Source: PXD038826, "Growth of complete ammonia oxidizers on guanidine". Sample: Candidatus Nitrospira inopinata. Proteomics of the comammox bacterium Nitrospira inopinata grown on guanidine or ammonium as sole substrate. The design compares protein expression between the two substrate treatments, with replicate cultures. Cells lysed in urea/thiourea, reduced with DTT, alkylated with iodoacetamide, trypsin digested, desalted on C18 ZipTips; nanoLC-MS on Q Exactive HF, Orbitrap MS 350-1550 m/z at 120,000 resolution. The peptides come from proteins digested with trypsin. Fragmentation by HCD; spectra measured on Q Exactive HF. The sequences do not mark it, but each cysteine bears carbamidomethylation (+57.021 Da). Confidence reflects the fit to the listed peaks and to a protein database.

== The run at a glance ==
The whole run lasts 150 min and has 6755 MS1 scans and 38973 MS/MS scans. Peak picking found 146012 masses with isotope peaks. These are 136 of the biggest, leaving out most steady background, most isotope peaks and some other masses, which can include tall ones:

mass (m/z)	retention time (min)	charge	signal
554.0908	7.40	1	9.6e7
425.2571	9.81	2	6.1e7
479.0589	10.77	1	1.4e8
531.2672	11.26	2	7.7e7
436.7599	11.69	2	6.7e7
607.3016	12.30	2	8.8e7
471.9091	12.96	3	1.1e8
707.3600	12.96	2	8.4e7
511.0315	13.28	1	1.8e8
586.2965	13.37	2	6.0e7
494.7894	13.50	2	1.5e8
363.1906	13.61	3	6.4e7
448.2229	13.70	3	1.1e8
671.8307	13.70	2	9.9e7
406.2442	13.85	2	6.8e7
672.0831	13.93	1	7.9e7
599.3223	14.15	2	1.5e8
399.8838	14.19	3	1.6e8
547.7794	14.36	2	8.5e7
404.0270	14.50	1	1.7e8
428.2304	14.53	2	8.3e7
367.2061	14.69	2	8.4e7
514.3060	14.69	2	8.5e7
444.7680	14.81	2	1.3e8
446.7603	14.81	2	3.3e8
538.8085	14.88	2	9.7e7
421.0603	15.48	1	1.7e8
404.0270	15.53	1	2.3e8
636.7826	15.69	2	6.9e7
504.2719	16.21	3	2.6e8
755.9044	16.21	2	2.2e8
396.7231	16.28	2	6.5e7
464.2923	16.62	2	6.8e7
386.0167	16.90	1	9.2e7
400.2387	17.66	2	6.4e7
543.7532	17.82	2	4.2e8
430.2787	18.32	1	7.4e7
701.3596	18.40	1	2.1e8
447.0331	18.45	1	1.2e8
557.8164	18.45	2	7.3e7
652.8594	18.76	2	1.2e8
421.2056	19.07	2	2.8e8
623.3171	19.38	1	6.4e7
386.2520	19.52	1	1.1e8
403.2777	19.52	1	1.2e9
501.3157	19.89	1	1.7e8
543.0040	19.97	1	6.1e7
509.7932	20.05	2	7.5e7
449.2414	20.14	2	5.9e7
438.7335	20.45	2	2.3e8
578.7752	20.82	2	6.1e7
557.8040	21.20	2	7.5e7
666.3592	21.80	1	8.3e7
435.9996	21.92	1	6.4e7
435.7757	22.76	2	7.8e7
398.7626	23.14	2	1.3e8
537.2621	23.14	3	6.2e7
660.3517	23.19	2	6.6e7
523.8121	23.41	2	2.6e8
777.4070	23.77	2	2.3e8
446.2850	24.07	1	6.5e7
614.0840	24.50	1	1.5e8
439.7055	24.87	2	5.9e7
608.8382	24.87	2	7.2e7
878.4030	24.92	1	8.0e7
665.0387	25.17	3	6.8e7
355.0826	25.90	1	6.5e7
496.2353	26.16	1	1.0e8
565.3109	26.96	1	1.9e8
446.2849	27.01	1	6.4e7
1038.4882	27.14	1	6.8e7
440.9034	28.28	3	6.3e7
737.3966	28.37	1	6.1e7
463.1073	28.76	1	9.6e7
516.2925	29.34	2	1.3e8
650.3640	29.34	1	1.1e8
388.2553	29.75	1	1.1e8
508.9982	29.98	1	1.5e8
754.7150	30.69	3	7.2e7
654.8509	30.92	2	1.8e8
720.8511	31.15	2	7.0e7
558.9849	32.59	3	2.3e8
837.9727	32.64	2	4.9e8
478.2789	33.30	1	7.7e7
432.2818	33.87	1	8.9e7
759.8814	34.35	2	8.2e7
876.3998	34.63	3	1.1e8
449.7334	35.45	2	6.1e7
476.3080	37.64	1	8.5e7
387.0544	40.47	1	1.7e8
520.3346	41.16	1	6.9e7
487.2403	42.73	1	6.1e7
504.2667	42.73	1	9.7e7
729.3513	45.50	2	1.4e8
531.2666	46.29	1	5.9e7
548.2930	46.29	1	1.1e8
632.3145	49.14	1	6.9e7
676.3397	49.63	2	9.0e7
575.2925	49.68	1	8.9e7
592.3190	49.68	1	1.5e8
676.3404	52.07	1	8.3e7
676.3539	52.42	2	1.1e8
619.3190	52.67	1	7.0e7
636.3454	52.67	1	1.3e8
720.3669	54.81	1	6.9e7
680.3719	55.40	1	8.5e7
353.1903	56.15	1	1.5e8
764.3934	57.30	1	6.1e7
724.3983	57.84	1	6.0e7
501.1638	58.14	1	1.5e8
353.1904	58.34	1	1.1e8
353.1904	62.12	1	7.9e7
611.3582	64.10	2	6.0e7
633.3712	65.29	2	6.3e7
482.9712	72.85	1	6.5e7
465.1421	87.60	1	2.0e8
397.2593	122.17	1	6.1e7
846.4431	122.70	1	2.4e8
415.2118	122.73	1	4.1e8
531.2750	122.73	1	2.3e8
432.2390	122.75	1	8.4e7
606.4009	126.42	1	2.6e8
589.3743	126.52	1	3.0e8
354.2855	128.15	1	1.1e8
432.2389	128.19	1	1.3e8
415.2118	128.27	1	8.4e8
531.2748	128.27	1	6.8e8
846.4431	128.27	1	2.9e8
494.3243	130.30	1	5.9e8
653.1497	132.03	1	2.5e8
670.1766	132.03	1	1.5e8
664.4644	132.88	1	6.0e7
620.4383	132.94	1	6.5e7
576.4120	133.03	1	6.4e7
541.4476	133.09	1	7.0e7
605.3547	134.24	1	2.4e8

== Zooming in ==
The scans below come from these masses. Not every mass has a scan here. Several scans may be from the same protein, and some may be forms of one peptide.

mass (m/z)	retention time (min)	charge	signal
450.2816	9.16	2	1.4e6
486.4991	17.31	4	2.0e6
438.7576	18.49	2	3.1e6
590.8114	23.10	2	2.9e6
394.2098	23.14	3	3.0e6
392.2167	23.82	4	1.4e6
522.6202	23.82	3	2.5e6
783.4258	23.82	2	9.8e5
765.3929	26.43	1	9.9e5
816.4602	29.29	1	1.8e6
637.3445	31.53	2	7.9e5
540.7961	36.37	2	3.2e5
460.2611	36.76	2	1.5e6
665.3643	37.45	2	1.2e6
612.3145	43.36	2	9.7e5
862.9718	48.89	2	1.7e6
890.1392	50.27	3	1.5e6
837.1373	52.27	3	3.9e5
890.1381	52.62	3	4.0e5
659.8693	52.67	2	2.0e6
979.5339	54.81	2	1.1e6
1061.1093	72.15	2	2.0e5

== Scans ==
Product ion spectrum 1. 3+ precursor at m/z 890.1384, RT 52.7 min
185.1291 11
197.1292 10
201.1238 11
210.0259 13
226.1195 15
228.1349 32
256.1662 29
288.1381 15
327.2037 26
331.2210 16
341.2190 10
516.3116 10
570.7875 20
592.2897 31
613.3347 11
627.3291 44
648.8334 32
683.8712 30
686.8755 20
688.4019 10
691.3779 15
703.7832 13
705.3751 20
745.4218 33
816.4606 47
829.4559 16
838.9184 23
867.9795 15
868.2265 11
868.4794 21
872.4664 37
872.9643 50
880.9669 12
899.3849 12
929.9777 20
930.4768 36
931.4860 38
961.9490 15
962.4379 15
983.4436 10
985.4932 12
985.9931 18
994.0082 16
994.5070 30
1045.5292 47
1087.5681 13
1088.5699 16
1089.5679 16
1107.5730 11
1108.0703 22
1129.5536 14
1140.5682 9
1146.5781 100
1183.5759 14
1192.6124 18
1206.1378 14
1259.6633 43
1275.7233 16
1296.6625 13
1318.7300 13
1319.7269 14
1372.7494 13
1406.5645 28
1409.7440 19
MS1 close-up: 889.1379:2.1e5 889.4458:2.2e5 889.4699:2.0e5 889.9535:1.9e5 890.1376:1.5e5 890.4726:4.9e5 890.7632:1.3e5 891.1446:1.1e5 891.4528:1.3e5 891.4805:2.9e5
Assignment: LK[Carbamyl]AEGDRSPADLLITNDAGSLELAR [30%]; alternatively [Carbamyl]-LKAEGDRSPADLLITNDAGSLELAR [5%]
From: ABC transporter, periplasmic binding component, Fe3+ transport system (fbpA, A0A0S4KUN7, Candidatus Nitrospira), if the peptide is right
Labelled peaks for the leading candidate: y6+ = 688.40 | y7+ +G = 745.42 | y8+ +A = 816.46 | y9+ +D = 931.49 | y10+ +N = 1045.53 | y11+ +T = 1146.58 | y12+ +I = 1259.66 | y13+ +L = 1372.75 | y13++ = 686.88 | y23++ = 1192.61 | b11+ = 1183.58 | b11++ = 592.29 | b12+ +L = 1296.66 | b12++ = 648.83 | b13+ +L = 1409.74 | b13++ = 705.38 | y11-NH3+ = 1129.55

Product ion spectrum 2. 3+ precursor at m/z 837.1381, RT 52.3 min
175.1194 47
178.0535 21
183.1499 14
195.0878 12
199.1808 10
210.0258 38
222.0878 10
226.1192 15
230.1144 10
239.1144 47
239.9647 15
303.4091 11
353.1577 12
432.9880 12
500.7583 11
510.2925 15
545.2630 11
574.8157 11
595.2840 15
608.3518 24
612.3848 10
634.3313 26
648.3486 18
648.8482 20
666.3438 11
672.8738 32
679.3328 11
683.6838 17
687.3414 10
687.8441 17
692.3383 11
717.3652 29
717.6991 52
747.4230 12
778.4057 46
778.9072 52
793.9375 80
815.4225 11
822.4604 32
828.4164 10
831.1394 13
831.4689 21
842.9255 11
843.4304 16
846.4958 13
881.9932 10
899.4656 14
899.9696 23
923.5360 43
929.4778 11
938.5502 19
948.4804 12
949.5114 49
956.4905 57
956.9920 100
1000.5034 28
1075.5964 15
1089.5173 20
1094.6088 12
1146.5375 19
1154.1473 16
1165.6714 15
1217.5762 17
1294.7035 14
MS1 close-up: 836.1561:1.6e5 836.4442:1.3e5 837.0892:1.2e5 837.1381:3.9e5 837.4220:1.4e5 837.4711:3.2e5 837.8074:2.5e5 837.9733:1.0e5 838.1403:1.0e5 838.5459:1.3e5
Assignment: TAGLLRPVDLEEVNRVIPSQFR [90%]
From: ABC transporter, periplasmic binding component, Fe3+ transport system (fbpA, A0A0S4KUN7, Candidatus Nitrospira)
Labelled peaks: y1+ +R = 175.12 | y5+ = 634.33 | y6+ +I = 747.42 | y10++ = 608.35 | y11++ +E = 672.87 | y13++ +LE = 793.94 | y16++ +PVD = 949.51 | b3+ +TAG = 230.11 | b6+ +LLR = 612.38 | b9+ +PVD = 923.54 | b11+ +LE = 1165.67 | b12+ +E = 1294.70 | b16++ = 881.99 | b20++ = 1094.61 | y18-NH3++ = 1075.60 | b10-NH3++ = 510.29 | b11-NH3++ = 574.82 | precursor-H2O+++ = 831.14 | precursor-NH3+++ = 831.47

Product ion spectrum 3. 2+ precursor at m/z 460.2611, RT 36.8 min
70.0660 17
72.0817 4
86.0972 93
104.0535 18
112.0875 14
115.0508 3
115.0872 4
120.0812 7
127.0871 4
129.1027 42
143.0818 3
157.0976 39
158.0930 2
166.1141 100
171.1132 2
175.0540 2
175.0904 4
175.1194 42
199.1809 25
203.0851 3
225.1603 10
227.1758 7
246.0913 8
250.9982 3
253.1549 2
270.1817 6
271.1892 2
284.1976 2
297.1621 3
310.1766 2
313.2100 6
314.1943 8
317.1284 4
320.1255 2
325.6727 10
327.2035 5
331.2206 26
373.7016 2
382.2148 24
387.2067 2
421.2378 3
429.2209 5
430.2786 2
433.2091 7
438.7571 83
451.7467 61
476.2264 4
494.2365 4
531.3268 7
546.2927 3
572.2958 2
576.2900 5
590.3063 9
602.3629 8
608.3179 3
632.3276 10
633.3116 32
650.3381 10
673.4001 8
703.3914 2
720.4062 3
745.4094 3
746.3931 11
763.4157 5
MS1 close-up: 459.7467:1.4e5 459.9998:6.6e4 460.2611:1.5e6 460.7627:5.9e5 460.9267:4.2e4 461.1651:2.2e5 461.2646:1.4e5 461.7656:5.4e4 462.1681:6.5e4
Assignment: [Carbamyl]-LIGFDRR [90%]
From: TNase-like domain-containing protein (NITINOP_0272, A0A0S4KPM7, Candidatus Nitrospira)
Labelled peaks: y1+ +R = 175.12 | y2+ +R = 331.22 | y4++ +FD = 297.16 | y5+ +G = 650.34 | y5++ = 325.67 | y6+ +I = 763.42 | y6++ = 382.21 | b1+ +[Carbamyl]-L = 157.10 | b2+ +I = 270.18 | b3+ +G = 327.20 | y1-NH3+ = 158.09 | y2-H2O+ = 313.21 | y2-NH3+ = 314.19 | y3-NH3+ = 429.22 | y4-NH3+ = 576.29 | y5-H2O+ = 632.33 | y5-NH3+ = 633.31 | y6-NH3+ = 746.39 | y6-NH3++ = 373.70 | a1+ = 129.10 | precursor-NH3++ = 451.75 | internal IG = 171.11 | internal GFD = 320.13 | internal IGFD = 433.21 | internal GFDR = 476.23 | immonium L/I = 86.10 | immonium R-NH3 = 112.09 | immonium F = 120.08

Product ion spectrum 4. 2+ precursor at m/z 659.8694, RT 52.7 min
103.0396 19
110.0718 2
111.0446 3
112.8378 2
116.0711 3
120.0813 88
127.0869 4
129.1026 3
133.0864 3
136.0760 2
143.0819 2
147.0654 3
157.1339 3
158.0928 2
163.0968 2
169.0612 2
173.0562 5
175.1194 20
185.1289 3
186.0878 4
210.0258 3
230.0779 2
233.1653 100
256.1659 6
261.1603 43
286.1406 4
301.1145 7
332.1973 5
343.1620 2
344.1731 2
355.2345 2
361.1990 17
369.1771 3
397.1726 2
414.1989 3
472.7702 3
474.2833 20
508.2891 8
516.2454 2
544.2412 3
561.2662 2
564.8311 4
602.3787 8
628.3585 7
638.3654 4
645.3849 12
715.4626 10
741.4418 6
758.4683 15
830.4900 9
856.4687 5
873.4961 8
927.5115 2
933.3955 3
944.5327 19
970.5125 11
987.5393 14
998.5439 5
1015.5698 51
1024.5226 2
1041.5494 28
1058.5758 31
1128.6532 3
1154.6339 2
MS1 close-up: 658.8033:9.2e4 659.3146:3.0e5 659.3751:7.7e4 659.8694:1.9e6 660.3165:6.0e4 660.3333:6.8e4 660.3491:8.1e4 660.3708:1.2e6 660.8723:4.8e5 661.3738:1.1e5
Assignment: FLANDLK[Carbamyl]LWR [90%]
From: TNase-like domain-containing protein (NITINOP_0272, A0A0S4KPM7, Candidatus Nitrospira)
Labelled peaks: y1+ +R = 175.12 | y2+ +W = 361.20 | y3+ +L = 474.28 | y4+ +K[Carbamyl] = 645.38 | y5+ +L = 758.47 | y6+ +D = 873.50 | y7+ +N = 987.54 | y8+ +A = 1058.58 | b2+ +FL = 261.16 | b3+ +A = 332.20 | b5+ +ND = 561.27 | y1-NH3+ = 158.09 | y2-NH3+ = 344.17 | y4-NH3+ = 628.36 | y5-NH3+ = 741.44 | y6-NH3+ = 856.47 | y7-NH3+ = 970.51 | y8-NH3+ = 1041.55 | y9-NH3+ = 1154.63 | b5-NH3+ = 544.24 | a2+ = 233.17 | internal LA-CO = 157.13 | internal LA = 185.13 | internal AN = 186.09 | internal ND = 230.08 | internal AND = 301.11 | internal NDL = 343.16 | internal LAND = 414.20 | immonium F = 120.08

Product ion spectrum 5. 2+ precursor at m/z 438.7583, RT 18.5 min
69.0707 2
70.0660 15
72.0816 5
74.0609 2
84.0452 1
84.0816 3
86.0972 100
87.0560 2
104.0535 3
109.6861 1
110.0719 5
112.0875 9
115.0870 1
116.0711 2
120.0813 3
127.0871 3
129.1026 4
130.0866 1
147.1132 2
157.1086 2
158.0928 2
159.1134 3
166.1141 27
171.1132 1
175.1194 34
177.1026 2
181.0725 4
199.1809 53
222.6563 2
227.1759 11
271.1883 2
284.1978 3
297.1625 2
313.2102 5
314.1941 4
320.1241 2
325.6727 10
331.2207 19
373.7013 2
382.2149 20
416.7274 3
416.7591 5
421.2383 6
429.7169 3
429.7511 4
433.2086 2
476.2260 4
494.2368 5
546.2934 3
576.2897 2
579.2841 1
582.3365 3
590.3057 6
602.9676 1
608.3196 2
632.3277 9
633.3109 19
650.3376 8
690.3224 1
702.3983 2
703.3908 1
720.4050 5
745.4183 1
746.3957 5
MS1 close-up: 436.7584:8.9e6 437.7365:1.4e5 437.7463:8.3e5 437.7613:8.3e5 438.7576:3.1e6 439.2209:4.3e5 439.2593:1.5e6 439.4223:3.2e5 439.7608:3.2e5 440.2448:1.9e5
Relative to scan 3, this peptide measures about 43.01 Da lighter. Shared peaks include scan 3's y1+, y2+, y4++, y5+, y5++ and y6++. Shifted by that mass: scan 3's b2+ to 227.18, b3+ to 284.20.
Assignment: LIGFDRR [98%]
From: TNase-like domain-containing protein (NITINOP_0272, A0A0S4KPM7, Candidatus Nitrospira)
Labelled peaks: y1+ +R = 175.12 | y2+ +R = 331.22 | y4++ +FD = 297.16 | y5+ +G = 650.34 | y5++ = 325.67 | y6++ +I = 382.21 | b2+ +LI = 227.18 | b3+ +G = 284.20 | b5+ +FD = 546.29 | b6+ +R = 702.40 | y1-H2O+ = 157.11 | y1-NH3+ = 158.09 | y2-H2O+ = 313.21 | y2-NH3+ = 314.19 | y4-NH3+ = 576.29 | y5-H2O+ = 632.33 | y5-NH3+ = 633.31 | y6-H2O+ = 745.42 | y6-NH3+ = 746.40 | y6-NH3++ = 373.70 | a2+ = 199.18 | precursor-H2O++ = 429.75 | internal IG = 171.11 | internal GFD = 320.12 | internal IGFD = 433.21 | internal GFDR = 476.23 | immonium L/I = 86.10 | immonium R-NH3 = 112.09 | immonium F = 120.08

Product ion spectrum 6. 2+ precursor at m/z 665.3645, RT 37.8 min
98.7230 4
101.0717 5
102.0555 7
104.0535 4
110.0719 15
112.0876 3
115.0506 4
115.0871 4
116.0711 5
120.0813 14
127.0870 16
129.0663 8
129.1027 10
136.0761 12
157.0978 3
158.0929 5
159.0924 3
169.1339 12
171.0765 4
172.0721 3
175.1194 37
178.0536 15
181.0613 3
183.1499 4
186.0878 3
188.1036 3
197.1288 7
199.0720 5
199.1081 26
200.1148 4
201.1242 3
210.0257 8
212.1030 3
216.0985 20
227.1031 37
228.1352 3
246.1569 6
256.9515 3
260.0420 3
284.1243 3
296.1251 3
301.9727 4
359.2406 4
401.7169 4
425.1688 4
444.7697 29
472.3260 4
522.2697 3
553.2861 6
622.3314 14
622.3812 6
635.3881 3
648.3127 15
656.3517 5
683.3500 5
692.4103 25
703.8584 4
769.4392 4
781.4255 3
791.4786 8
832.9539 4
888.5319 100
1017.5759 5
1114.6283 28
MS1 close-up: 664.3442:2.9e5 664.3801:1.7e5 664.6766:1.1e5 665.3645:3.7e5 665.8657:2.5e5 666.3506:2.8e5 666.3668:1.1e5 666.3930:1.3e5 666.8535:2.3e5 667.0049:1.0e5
Assignment: TNPEPVGYILAR [99%]
From: TNase-like domain-containing protein (NITINOP_0272, A0A0S4KPM7, Candidatus Nitrospira)
Labelled peaks: y1+ +R = 175.12 | y2+ +A = 246.16 | y3+ +L = 359.24 | y4+ +I = 472.33 | y5+ +Y = 635.39 | y6+ +G = 692.41 | y7+ +V = 791.48 | y8+ +P = 888.53 | y8++ = 444.77 | y9+ +E = 1017.58 | y10+ +P = 1114.63 | b2+ +TN = 216.10 | y1-NH3+ = 158.09 | b2-NH3+ = 199.07 | b3-NH3+ = 296.13 | b4-NH3+ = 425.17 | a2+ = 188.10 | precursor-H2O++ = 656.35 | internal VG-CO = 129.10 | internal VG = 157.10 | internal PV-CO = 169.13 | internal PV = 197.13 | internal PE-CO = 199.11 | internal NP = 212.10 | internal PE = 227.10 | immonium E = 102.06 | immonium R-NH3 = 112.09 | immonium Y = 136.08

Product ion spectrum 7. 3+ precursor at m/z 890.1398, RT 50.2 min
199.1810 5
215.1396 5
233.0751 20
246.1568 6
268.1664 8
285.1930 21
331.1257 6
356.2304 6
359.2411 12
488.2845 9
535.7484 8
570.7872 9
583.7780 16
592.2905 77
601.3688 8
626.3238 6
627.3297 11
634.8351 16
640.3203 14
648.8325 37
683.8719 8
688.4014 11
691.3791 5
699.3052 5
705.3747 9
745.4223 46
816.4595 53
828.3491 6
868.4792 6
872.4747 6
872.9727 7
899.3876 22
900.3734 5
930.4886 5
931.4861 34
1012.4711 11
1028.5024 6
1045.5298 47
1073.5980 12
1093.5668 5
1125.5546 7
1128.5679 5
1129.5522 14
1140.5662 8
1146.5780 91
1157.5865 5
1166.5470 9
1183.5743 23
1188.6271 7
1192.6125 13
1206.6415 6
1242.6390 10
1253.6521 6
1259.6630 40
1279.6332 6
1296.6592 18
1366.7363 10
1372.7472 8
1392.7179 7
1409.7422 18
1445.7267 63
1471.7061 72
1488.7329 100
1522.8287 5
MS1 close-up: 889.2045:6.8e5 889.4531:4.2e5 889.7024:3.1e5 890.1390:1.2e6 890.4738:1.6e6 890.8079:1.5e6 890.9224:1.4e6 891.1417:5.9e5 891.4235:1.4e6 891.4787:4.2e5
Assignment: LK[Carbamyl]AEGDRSPADLLITNDAGSLELAR [55%]; alternatively [Carbamyl]-LKAEGDRSPADLLITNDAGSLELAR [35%]
From: ABC transporter, periplasmic binding component, Fe3+ transport system (fbpA, A0A0S4KUN7, Candidatus Nitrospira)
Labelled peaks for the leading candidate: y2+ +AR = 246.16 | y3+ +L = 359.24 | y4+ +E = 488.28 | y5+ +L = 601.37 | y6+ +S = 688.40 | y7+ +G = 745.42 | y8+ +A = 816.46 | y9+ +D = 931.49 | y10+ +N = 1045.53 | y11+ +T = 1146.58 | y12+ +I = 1259.66 | y13+ +L = 1372.75 | y23++ = 1192.61 | b2+ +LK[Carbamyl] = 285.19 | b3+ +A = 356.23 | b11+ = 1183.57 | b11++ = 592.29 | b12+ +L = 1296.66 | b12++ = 648.83 | b13+ +L = 1409.74 | b13++ = 705.37 | b14+ +I = 1522.83 | y10-NH3+ = 1028.50 | y11-H2O+ = 1128.57 | y11-NH3+ = 1129.55 | y12-NH3+ = 1242.64 | b2-NH3+ = 268.17 | b11-NH3+ = 1166.55 | b11-NH3++ = 583.78 | b12-NH3+ = 1279.63 | b12-NH3++ = 640.32 | b13-NH3+ = 1392.72 | internal IT = 215.14 | internal TND = 331.13

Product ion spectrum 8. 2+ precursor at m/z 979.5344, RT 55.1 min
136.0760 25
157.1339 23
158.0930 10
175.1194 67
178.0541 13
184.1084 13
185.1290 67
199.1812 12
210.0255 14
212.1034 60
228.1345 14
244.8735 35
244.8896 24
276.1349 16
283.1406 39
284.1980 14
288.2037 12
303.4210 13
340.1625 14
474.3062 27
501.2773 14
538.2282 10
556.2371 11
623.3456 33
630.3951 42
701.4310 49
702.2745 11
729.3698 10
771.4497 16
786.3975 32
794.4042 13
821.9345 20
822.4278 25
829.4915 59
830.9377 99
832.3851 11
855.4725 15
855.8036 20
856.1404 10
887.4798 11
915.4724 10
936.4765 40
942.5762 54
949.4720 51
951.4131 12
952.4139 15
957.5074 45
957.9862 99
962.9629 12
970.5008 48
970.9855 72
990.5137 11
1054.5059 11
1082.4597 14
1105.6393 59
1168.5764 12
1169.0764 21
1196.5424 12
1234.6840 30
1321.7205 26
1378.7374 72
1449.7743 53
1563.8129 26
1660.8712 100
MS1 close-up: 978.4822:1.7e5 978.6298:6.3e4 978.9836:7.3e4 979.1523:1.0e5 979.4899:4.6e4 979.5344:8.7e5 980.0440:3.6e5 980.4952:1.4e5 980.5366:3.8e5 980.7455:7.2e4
Assignment: IAIPNAGSEYLQAGVSVLR [90%]
From: ABC transporter, periplasmic binding component, Fe3+ transport system (fbpA, A0A0S4KUN7, Candidatus Nitrospira)
Labelled peaks: y1+ +R = 175.12 | y2+ +L = 288.20 | y4+ +SV = 474.31 | y6+ +GV = 630.40 | y7+ +A = 701.43 | y8+ +Q = 829.49 | y9+ +L = 942.58 | y10+ +Y = 1105.64 | y11+ +E = 1234.68 | y12+ +S = 1321.72 | y13+ +G = 1378.74 | y14+ +A = 1449.77 | y15+ +N = 1563.81 | y16+ +P = 1660.87 | y16++ = 830.94 | y17++ +I = 887.48 | b2+ +IA = 185.13 | y1-NH3+ = 158.09 | y16-H2O++ = 821.93 | y16-NH3++ = 822.43 | a2+ = 157.13 | internal PN-CO = 184.11 | internal PN = 212.10 | internal AGV = 228.13 | internal PNA = 283.14 | internal PNAG = 340.16 | internal PNAGSE = 556.24 | immonium Y = 136.08

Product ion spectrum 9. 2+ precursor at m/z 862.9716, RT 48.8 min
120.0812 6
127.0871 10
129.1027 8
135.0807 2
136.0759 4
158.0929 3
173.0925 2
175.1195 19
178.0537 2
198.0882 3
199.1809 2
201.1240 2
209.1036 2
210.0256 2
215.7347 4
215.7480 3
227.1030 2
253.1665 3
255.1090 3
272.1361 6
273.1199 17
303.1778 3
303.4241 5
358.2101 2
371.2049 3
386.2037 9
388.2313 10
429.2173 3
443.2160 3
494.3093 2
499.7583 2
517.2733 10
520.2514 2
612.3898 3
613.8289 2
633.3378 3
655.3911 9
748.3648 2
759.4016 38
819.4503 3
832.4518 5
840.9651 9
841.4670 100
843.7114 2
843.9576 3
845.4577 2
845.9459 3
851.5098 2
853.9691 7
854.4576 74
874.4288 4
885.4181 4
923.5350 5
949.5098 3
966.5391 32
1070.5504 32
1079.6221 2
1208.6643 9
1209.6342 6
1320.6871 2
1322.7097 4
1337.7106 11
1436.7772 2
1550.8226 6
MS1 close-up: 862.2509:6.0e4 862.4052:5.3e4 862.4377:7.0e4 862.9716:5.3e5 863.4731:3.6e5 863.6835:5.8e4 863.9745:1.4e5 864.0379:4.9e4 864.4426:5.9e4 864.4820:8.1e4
Assignment: [Carbamyl]-TAGLLRPVDLEEVNR [80%]
From: ABC transporter, periplasmic binding component, Fe3+ transport system (fbpA, A0A0S4KUN7, Candidatus Nitrospira), if the peptide is right
Labelled peaks: y1+ +R = 175.12 | y3+ +VN = 388.23 | y4+ +E = 517.27 | y6+ +LE = 759.40 | y7+ +D = 874.43 | y9+ +PV = 1070.55 | y10++ +R = 613.83 | b3+ +[Carbamyl]-TAG = 273.12 | b4+ +L = 386.20 | b6+ +LR = 655.39 | b8+ +PV = 851.51 | b9+ +D = 966.54 | b10+ +L = 1079.62 | b11+ +E = 1208.66 | b12+ +E = 1337.71 | b13+ +V = 1436.78 | b14+ +N = 1550.82 | y1-NH3+ = 158.09 | y2-NH3+ = 272.14 | y3-NH3+ = 371.20 | y10-NH3+ = 1209.63 | y11-NH3+ = 1322.71 | b2-H2O+ = 198.09 | b3-H2O+ = 255.11 | b9-NH3+ = 949.51 | b12-NH3+ = 1320.69 | a4+ = 358.21 | precursor-H2O++ = 853.97 | precursor-NH3++ = 854.46

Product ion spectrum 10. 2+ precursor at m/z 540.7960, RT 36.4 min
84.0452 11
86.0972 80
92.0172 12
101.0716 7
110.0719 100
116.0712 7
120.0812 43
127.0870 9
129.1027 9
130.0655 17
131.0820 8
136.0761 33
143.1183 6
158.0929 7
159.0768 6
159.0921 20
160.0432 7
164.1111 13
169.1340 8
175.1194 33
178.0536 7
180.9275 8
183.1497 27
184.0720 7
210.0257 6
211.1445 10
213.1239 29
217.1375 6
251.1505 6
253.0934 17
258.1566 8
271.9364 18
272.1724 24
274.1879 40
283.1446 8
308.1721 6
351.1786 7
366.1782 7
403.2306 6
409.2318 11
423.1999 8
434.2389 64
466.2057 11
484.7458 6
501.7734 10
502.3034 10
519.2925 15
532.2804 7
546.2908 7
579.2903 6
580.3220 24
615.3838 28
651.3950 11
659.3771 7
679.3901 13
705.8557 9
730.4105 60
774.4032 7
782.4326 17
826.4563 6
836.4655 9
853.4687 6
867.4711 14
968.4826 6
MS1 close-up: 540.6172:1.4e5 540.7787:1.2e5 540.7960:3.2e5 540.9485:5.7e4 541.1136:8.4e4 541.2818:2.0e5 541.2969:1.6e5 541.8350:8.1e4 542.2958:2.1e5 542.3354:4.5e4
Assignment: [Carbamyl]-GLHDLVEVR [85%]
From: TNase-like domain-containing protein (NITINOP_0272, A0A0S4KPM7, Candidatus Nitrospira)
Labelled peaks: y1+ +R = 175.12 | y2+ +V = 274.19 | y3+ +E = 403.23 | y4+ +V = 502.30 | y5+ +L = 615.38 | y6+ +D = 730.41 | y7+ +H = 867.47 | y7++ = 434.24 | b3+ +[Carbamyl]-GLH = 351.18 | b4+ +D = 466.21 | b5+ +L = 579.29 | y1-NH3+ = 158.09 | precursor-NH3++ = 532.28 | internal LH = 251.15 | internal HD = 253.09 | internal LHD = 366.18 | immonium E-H2O = 84.05 | immonium L/I = 86.10 | immonium H = 110.07

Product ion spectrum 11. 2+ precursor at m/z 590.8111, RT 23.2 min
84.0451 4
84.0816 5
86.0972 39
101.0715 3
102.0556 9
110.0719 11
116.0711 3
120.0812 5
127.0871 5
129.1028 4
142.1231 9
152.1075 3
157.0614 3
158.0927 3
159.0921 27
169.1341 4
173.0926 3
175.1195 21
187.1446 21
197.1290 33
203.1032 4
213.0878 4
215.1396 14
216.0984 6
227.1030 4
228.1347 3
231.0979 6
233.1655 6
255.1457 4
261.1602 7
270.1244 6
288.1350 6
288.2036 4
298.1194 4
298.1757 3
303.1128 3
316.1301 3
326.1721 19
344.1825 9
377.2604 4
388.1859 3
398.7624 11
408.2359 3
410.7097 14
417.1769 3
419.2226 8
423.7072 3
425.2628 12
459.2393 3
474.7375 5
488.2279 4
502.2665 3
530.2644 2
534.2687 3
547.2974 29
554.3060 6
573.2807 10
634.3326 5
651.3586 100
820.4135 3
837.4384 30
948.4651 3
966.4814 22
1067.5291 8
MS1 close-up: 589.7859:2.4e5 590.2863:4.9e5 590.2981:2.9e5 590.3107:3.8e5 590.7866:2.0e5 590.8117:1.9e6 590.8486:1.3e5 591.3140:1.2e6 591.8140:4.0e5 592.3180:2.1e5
Assignment: LTEWPEHIR [99%]
From: TNase-like domain-containing protein (NITINOP_0272, A0A0S4KPM7, Candidatus Nitrospira)
Labelled peaks: y1+ +R = 175.12 | y2+ +I = 288.20 | y3+ +H = 425.26 | y4+ +E = 554.31 | y5+ +P = 651.36 | y6+ +W = 837.44 | y6++ = 419.22 | y7+ +E = 966.48 | y8+ +T = 1067.53 | y8++ = 534.27 | b2+ +LT = 215.14 | b3+ +E = 344.18 | b4+ +W = 530.26 | y1-NH3+ = 158.09 | y3-NH3+ = 408.24 | y5-NH3+ = 634.33 | y6-NH3+ = 820.41 | y6-NH3++ = 410.71 | y7-H2O+ = 948.47 | y7-H2O++ = 474.74 | b2-H2O+ = 197.13 | b3-H2O+ = 326.17 | a2+ = 187.14 | a4+ = 502.27 | internal TE-CO = 203.10 | internal TE-H2O = 213.09 | internal PE = 227.10 | internal TE = 231.10 | internal EW-CO = 288.14 | internal EW-H2O = 298.12 | internal EW = 316.13 | internal TEW = 417.18 | immonium E-H2O = 84.05 | immonium L/I = 86.10 | immonium E = 102.06 | immonium H = 110.07 | immonium W = 159.09

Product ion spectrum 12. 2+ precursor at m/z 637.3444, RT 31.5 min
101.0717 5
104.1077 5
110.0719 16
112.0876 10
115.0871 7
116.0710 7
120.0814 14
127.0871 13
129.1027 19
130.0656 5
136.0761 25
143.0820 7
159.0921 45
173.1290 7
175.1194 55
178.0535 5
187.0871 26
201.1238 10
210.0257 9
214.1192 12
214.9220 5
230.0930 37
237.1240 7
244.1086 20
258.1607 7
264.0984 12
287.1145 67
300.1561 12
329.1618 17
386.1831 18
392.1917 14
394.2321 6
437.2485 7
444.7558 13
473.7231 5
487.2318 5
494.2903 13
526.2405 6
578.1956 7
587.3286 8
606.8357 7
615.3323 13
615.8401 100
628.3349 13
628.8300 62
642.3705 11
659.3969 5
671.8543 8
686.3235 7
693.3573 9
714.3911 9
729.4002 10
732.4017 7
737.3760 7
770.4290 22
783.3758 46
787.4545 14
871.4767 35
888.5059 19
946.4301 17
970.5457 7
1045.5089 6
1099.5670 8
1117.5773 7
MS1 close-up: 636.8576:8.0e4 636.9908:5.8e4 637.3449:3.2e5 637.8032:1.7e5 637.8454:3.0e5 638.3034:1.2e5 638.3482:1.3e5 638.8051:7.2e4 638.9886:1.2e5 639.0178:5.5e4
Assignment: [Carbamyl]-GWVTGAGGTLRR [85%]
From: Photosynthesis system II assembly factor Ycf48/Hcf136-like domain-containing protein (NITINOP_2536, A0A0S4KYR5, Candidatus Nitrospira)
Labelled peaks: y1+ +R = 175.12 | y6+ = 659.40 | y8+ +GA = 787.45 | y8++ = 394.23 | y9+ +T = 888.51 | y9++ = 444.76 | y10++ +V = 494.29 | y11++ +W = 587.33 | b2+ +[Carbamyl]-GW = 287.11 | b3+ +V = 386.18 | b4+ +T = 487.23 | b11+ = 1099.57 | y6-NH3+ = 642.37 | y8-NH3+ = 770.43 | y9-NH3+ = 871.48 | y10-NH3+ = 970.55 | b5-H2O+ = 526.24 | precursor-H2O++ = 628.33 | precursor-NH3++ = 628.83 | internal VT-CO = 173.13 | internal VT = 201.12 | immonium R-NH3 = 112.09 | immonium W = 159.09

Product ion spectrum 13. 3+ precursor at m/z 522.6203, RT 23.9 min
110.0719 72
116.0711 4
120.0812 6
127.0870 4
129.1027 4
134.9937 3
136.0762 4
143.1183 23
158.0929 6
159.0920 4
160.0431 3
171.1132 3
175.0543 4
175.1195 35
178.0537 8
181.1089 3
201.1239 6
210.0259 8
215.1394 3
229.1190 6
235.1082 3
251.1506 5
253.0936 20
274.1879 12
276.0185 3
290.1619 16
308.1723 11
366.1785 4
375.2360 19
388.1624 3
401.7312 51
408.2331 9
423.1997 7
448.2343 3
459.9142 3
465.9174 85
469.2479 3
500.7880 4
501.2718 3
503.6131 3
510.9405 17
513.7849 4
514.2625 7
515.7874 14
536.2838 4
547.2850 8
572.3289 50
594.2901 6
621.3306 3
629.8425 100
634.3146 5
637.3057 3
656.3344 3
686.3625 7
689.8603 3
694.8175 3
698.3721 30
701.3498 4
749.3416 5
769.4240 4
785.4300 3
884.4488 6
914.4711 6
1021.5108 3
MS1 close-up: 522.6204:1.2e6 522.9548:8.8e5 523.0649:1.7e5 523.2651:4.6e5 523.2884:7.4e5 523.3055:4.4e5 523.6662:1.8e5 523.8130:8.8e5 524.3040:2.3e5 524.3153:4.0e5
Assignment: GLHDLVEVRGDTVR [99%]
From: TNase-like domain-containing protein (NITINOP_0272, A0A0S4KPM7, Candidatus Nitrospira)
Labelled peaks: y1+ +R = 175.12 | y2+ +V = 274.19 | y3+ +T = 375.24 | y5+ +GD = 547.29 | y7++ +VR = 401.73 | y9++ +VE = 515.79 | y10++ +L = 572.33 | y11++ +D = 629.84 | y12++ +H = 698.37 | y12+++ = 465.92 | y13+++ +L = 503.61 | b2+ +GL = 171.11 | b3+ +H = 308.17 | b4+ +D = 423.20 | b5+ +L = 536.28 | y1-NH3+ = 158.09 | y6-NH3+ = 686.36 | y7-NH3+ = 785.43 | y8-NH3+ = 914.47 | y11-NH3++ = 621.33 | y12-NH3++ = 689.86 | b3-H2O+ = 290.16 | a2+ = 143.12 | internal TV = 201.12 | internal DL = 229.12 | internal LH = 251.15 | internal HD = 253.09 | internal LHD = 366.18 | immonium H = 110.07

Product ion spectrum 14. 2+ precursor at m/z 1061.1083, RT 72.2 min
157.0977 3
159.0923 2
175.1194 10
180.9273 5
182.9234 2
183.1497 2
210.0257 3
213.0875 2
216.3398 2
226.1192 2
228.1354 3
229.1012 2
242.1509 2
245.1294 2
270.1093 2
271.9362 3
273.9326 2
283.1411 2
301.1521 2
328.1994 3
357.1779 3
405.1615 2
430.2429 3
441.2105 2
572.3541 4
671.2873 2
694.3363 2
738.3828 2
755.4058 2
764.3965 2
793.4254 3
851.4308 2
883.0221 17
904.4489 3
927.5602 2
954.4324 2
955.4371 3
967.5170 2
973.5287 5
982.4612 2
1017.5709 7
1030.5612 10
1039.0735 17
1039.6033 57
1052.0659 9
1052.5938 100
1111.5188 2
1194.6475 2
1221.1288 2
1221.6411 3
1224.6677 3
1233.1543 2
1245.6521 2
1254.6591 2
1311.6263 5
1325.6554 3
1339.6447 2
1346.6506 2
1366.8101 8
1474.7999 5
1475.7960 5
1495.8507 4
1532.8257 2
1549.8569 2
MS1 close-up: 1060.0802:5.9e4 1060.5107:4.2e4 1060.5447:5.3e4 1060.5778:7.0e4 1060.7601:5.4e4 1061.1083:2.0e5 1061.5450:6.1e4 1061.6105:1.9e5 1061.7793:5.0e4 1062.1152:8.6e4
Assignment: [Carbamyl]-LAELREPTLQLIEQVGLR [40%]
From: ABC transporter, periplasmic binding component, Fe3+ transport system (fbpA, A0A0S4KUN7, Candidatus Nitrospira), if the peptide is right
Labelled peaks: y1+ +R = 175.12 | y5+ = 572.35 | y8+ +LIE = 927.56 | y12+ = 1366.81 | y13+ +E = 1495.85 | y15++ +LR = 883.02 | b1+ +[Carbamyl]-L = 157.10 | b2+ +A = 228.14 | b3+ +E = 357.18 | b6+ +LRE = 755.41 | b10+ = 1194.65 | b13+ +LIE = 1549.86 | y3-NH3+ = 328.20 | b6-NH3+ = 738.38 | b13-NH3+ = 1532.83 | precursor-NH3++ = 1052.59 | internal LQ = 242.15

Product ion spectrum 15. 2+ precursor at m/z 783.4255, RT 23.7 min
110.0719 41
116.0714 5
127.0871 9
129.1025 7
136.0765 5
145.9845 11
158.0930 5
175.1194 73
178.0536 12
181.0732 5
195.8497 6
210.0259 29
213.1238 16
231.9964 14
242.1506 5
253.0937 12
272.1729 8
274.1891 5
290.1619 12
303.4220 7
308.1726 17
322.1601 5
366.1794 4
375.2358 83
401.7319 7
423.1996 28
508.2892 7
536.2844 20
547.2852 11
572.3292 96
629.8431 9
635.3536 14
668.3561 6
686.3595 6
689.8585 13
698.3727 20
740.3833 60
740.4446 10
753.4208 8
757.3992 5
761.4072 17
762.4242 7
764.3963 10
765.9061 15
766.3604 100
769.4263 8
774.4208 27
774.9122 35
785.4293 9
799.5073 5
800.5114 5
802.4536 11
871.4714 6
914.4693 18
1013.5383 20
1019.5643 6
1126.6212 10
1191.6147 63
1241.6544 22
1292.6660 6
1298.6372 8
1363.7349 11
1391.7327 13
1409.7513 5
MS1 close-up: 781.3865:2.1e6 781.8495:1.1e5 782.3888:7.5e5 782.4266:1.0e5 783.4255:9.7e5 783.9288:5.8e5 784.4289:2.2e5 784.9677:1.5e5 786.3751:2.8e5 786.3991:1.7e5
Same neutral mass as scan 13, at another charge and at about the same time. The peaks in common include scan 13's y1+, y2+, y3+, y5+, y7++, y10++, y11++ and y12++.
Assignment: GLHDLVEVRGDTVR [99%]
From: TNase-like domain-containing protein (NITINOP_0272, A0A0S4KPM7, Candidatus Nitrospira)
Labelled peaks: y1+ +R = 175.12 | y2+ +V = 274.19 | y3+ +T = 375.24 | y5+ +GD = 547.29 | y7+ +VR = 802.45 | y7++ = 401.73 | y10++ +LVE = 572.33 | y11++ +D = 629.84 | y12++ +H = 698.37 | b3+ +GLH = 308.17 | b4+ +D = 423.20 | b5+ +L = 536.28 | b6+ +V = 635.35 | b7+ +E = 764.40 | b9+ +VR = 1019.56 | b11+ +GD = 1191.61 | b12+ +T = 1292.67 | b13+ +V = 1391.73 | y1-NH3+ = 158.09 | y6-NH3+ = 686.36 | y7-NH3+ = 785.43 | y8-NH3+ = 914.47 | y9-NH3+ = 1013.54 | y10-NH3+ = 1126.62 | y11-NH3+ = 1241.65 | y12-NH3++ = 689.86 | b3-H2O+ = 290.16 | a5+ = 508.29 | a13+ = 1363.73 | precursor-H2O++ = 774.42 | precursor-NH3++ = 774.91 | internal HD = 253.09 | internal LHD = 366.18 | immonium H = 110.07

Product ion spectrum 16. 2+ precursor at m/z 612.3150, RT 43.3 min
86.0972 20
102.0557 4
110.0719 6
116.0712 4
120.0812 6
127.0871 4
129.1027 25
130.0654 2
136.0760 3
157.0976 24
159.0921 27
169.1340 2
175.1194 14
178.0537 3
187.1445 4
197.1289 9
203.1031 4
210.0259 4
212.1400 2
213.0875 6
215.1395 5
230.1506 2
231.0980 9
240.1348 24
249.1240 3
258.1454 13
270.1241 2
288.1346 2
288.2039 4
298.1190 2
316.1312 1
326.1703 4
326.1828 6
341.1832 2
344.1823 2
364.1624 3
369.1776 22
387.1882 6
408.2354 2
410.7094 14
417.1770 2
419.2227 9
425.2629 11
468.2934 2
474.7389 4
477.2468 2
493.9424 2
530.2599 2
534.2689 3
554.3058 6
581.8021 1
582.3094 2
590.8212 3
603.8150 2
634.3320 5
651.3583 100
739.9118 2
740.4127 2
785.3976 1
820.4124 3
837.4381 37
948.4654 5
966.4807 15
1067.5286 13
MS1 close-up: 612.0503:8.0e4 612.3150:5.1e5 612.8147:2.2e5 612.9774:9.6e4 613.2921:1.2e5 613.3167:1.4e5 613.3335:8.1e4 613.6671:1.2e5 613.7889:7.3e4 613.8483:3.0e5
Against scan 11, the neutral mass is about 43.01 Da heavier. The peaks in common include that scan's y3+, y4+, y5+, y6+, y6++, y7+, y8+ and y8++. Shifted by that mass: that scan's b2+ to 258.15, b3+ to 387.19.
Assignment: [Carbamyl]-LTEWPEHIR [85%]
From: TNase-like domain-containing protein (NITINOP_0272, A0A0S4KPM7, Candidatus Nitrospira)
Labelled peaks: y1+ +R = 175.12 | y2+ +I = 288.20 | y3+ +H = 425.26 | y4+ +E = 554.31 | y5+ +P = 651.36 | y5++ = 326.18 | y6+ +W = 837.44 | y6++ = 419.22 | y7+ +E = 966.48 | y8+ +T = 1067.53 | y8++ = 534.27 | b1+ +[Carbamyl]-L = 157.10 | b2+ +T = 258.15 | b3+ +E = 387.19 | y3-NH3+ = 408.24 | y5-NH3+ = 634.33 | y6-NH3+ = 820.41 | y6-NH3++ = 410.71 | y7-H2O+ = 948.47 | y7-H2O++ = 474.74 | b2-H2O+ = 240.13 | b3-H2O+ = 369.18 | a1+ = 129.10 | a2+ = 230.15 | internal TE-CO = 203.10 | internal TE-H2O = 213.09 | internal TE = 231.10 | internal EW-CO = 288.13 | internal EW-H2O = 298.12 | internal EW = 316.13 | internal PEH = 364.16 | internal TEW = 417.18 | internal PEHI = 477.25 | immonium L/I = 86.10 | immonium E = 102.06 | immonium H = 110.07 | immonium W = 159.09

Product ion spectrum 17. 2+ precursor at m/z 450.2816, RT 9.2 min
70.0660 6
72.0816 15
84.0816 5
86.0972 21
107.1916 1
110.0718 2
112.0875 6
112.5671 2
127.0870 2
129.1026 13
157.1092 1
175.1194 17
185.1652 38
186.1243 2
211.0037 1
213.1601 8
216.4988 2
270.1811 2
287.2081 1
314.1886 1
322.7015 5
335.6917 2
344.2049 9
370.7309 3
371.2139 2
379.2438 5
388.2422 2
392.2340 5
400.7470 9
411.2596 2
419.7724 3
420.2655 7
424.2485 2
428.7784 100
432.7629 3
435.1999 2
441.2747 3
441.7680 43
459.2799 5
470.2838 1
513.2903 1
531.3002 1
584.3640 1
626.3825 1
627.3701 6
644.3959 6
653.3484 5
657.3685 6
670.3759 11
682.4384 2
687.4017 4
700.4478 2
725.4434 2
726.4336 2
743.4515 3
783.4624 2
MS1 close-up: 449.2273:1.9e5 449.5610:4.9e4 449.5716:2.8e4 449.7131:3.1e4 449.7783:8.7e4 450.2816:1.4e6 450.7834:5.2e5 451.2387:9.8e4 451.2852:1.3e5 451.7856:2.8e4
Assignment: VIGK[Carbamyl]AGRR [85%]
From: TNase-like domain-containing protein (NITINOP_0272, A0A0S4KPM7, Candidatus Nitrospira)
Labelled peaks: y1+ +R = 175.12 | y3+ +GR = 388.24 | y4+ +A = 459.28 | y6+ +GK[Carbamyl] = 687.40 | y6++ = 344.20 | y7++ +I = 400.75 | b2+ +VI = 213.16 | b3+ +G = 270.18 | b7+ = 725.44 | y1-H2O+ = 157.11 | y3-NH3+ = 371.21 | y6-NH3+ = 670.38 | y6-NH3++ = 335.69 | y7-NH3+ = 783.46 | y7-NH3++ = 392.23 | a2+ = 185.17 | precursor-NH3++ = 441.77 | immonium V = 72.08 | immonium L/I = 86.10 | immonium R-NH3 = 112.09

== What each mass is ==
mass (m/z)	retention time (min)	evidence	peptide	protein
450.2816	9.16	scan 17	VIGK[Carbamyl]AGRR	TNase-like domain-containing protein (A0A0S4KPM7)
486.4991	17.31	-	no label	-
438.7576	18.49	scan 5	LIGFDRR	TNase-like domain-containing protein (A0A0S4KPM7)
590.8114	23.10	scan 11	LTEWPEHIR	TNase-like domain-containing protein (A0A0S4KPM7)
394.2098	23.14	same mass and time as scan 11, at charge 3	LTEWPEHIR	TNase-like domain-containing protein (A0A0S4KPM7)
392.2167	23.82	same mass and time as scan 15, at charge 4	GLHDLVEVRGDTVR	TNase-like domain-containing protein (A0A0S4KPM7)
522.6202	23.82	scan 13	GLHDLVEVRGDTVR	TNase-like domain-containing protein (A0A0S4KPM7)
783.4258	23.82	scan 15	GLHDLVEVRGDTVR	TNase-like domain-containing protein (A0A0S4KPM7)
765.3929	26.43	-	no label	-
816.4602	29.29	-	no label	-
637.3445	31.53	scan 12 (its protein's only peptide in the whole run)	[Carbamyl]-GWVTGAGGTLRR	Photosynthesis system II assembly factor Ycf48/Hcf136-like domain-containing protein (A0A0S4KYR5) (rests on one peptide)
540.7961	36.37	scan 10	[Carbamyl]-GLHDLVEVR	TNase-like domain-containing protein (A0A0S4KPM7)
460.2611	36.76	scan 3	[Carbamyl]-LIGFDRR	TNase-like domain-containing protein (A0A0S4KPM7)
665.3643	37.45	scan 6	TNPEPVGYILAR	TNase-like domain-containing protein (A0A0S4KPM7)
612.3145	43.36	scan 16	[Carbamyl]-LTEWPEHIR	TNase-like domain-containing protein (A0A0S4KPM7)
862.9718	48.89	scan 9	[Carbamyl]-TAGLLRPVDLEEVNR (uncertain)	fbpA, if the peptide is right
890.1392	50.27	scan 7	LK[Carbamyl]AEGDRSPADLLITNDAGSLELAR (site uncertain)	fbpA
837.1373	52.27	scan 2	TAGLLRPVDLEEVNRVIPSQFR	fbpA
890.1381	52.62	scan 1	LK[Carbamyl]AEGDRSPADLLITNDAGSLELAR (only a guess)	fbpA, if the peptide is right
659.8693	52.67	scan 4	FLANDLK[Carbamyl]LWR	TNase-like domain-containing protein (A0A0S4KPM7)
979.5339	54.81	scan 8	IAIPNAGSEYLQAGVSVLR	fbpA
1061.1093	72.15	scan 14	[Carbamyl]-LAELREPTLQLIEQVGLR (only a guess)	fbpA, if the peptide is right

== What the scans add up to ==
- Scans 2, 7 and 8: 3 peptides of ABC transporter, periplasmic binding component, Fe3+ transport system (fbpA, A0A0S4KUN7, Candidatus Nitrospira). These scans cover residues 84-130 and 173-191 of its 353 residues. Scans 1, 9 and 14 may belong here too.
- Scans 3, 4, 5, 6, 10, 11, 13, 15, 16 and 17: 7 peptides of TNase-like domain-containing protein (NITINOP_0272, A0A0S4KPM7, Candidatus Nitrospira). These scans cover residues 24-33, 81-99 and 242-272 of its 285 residues.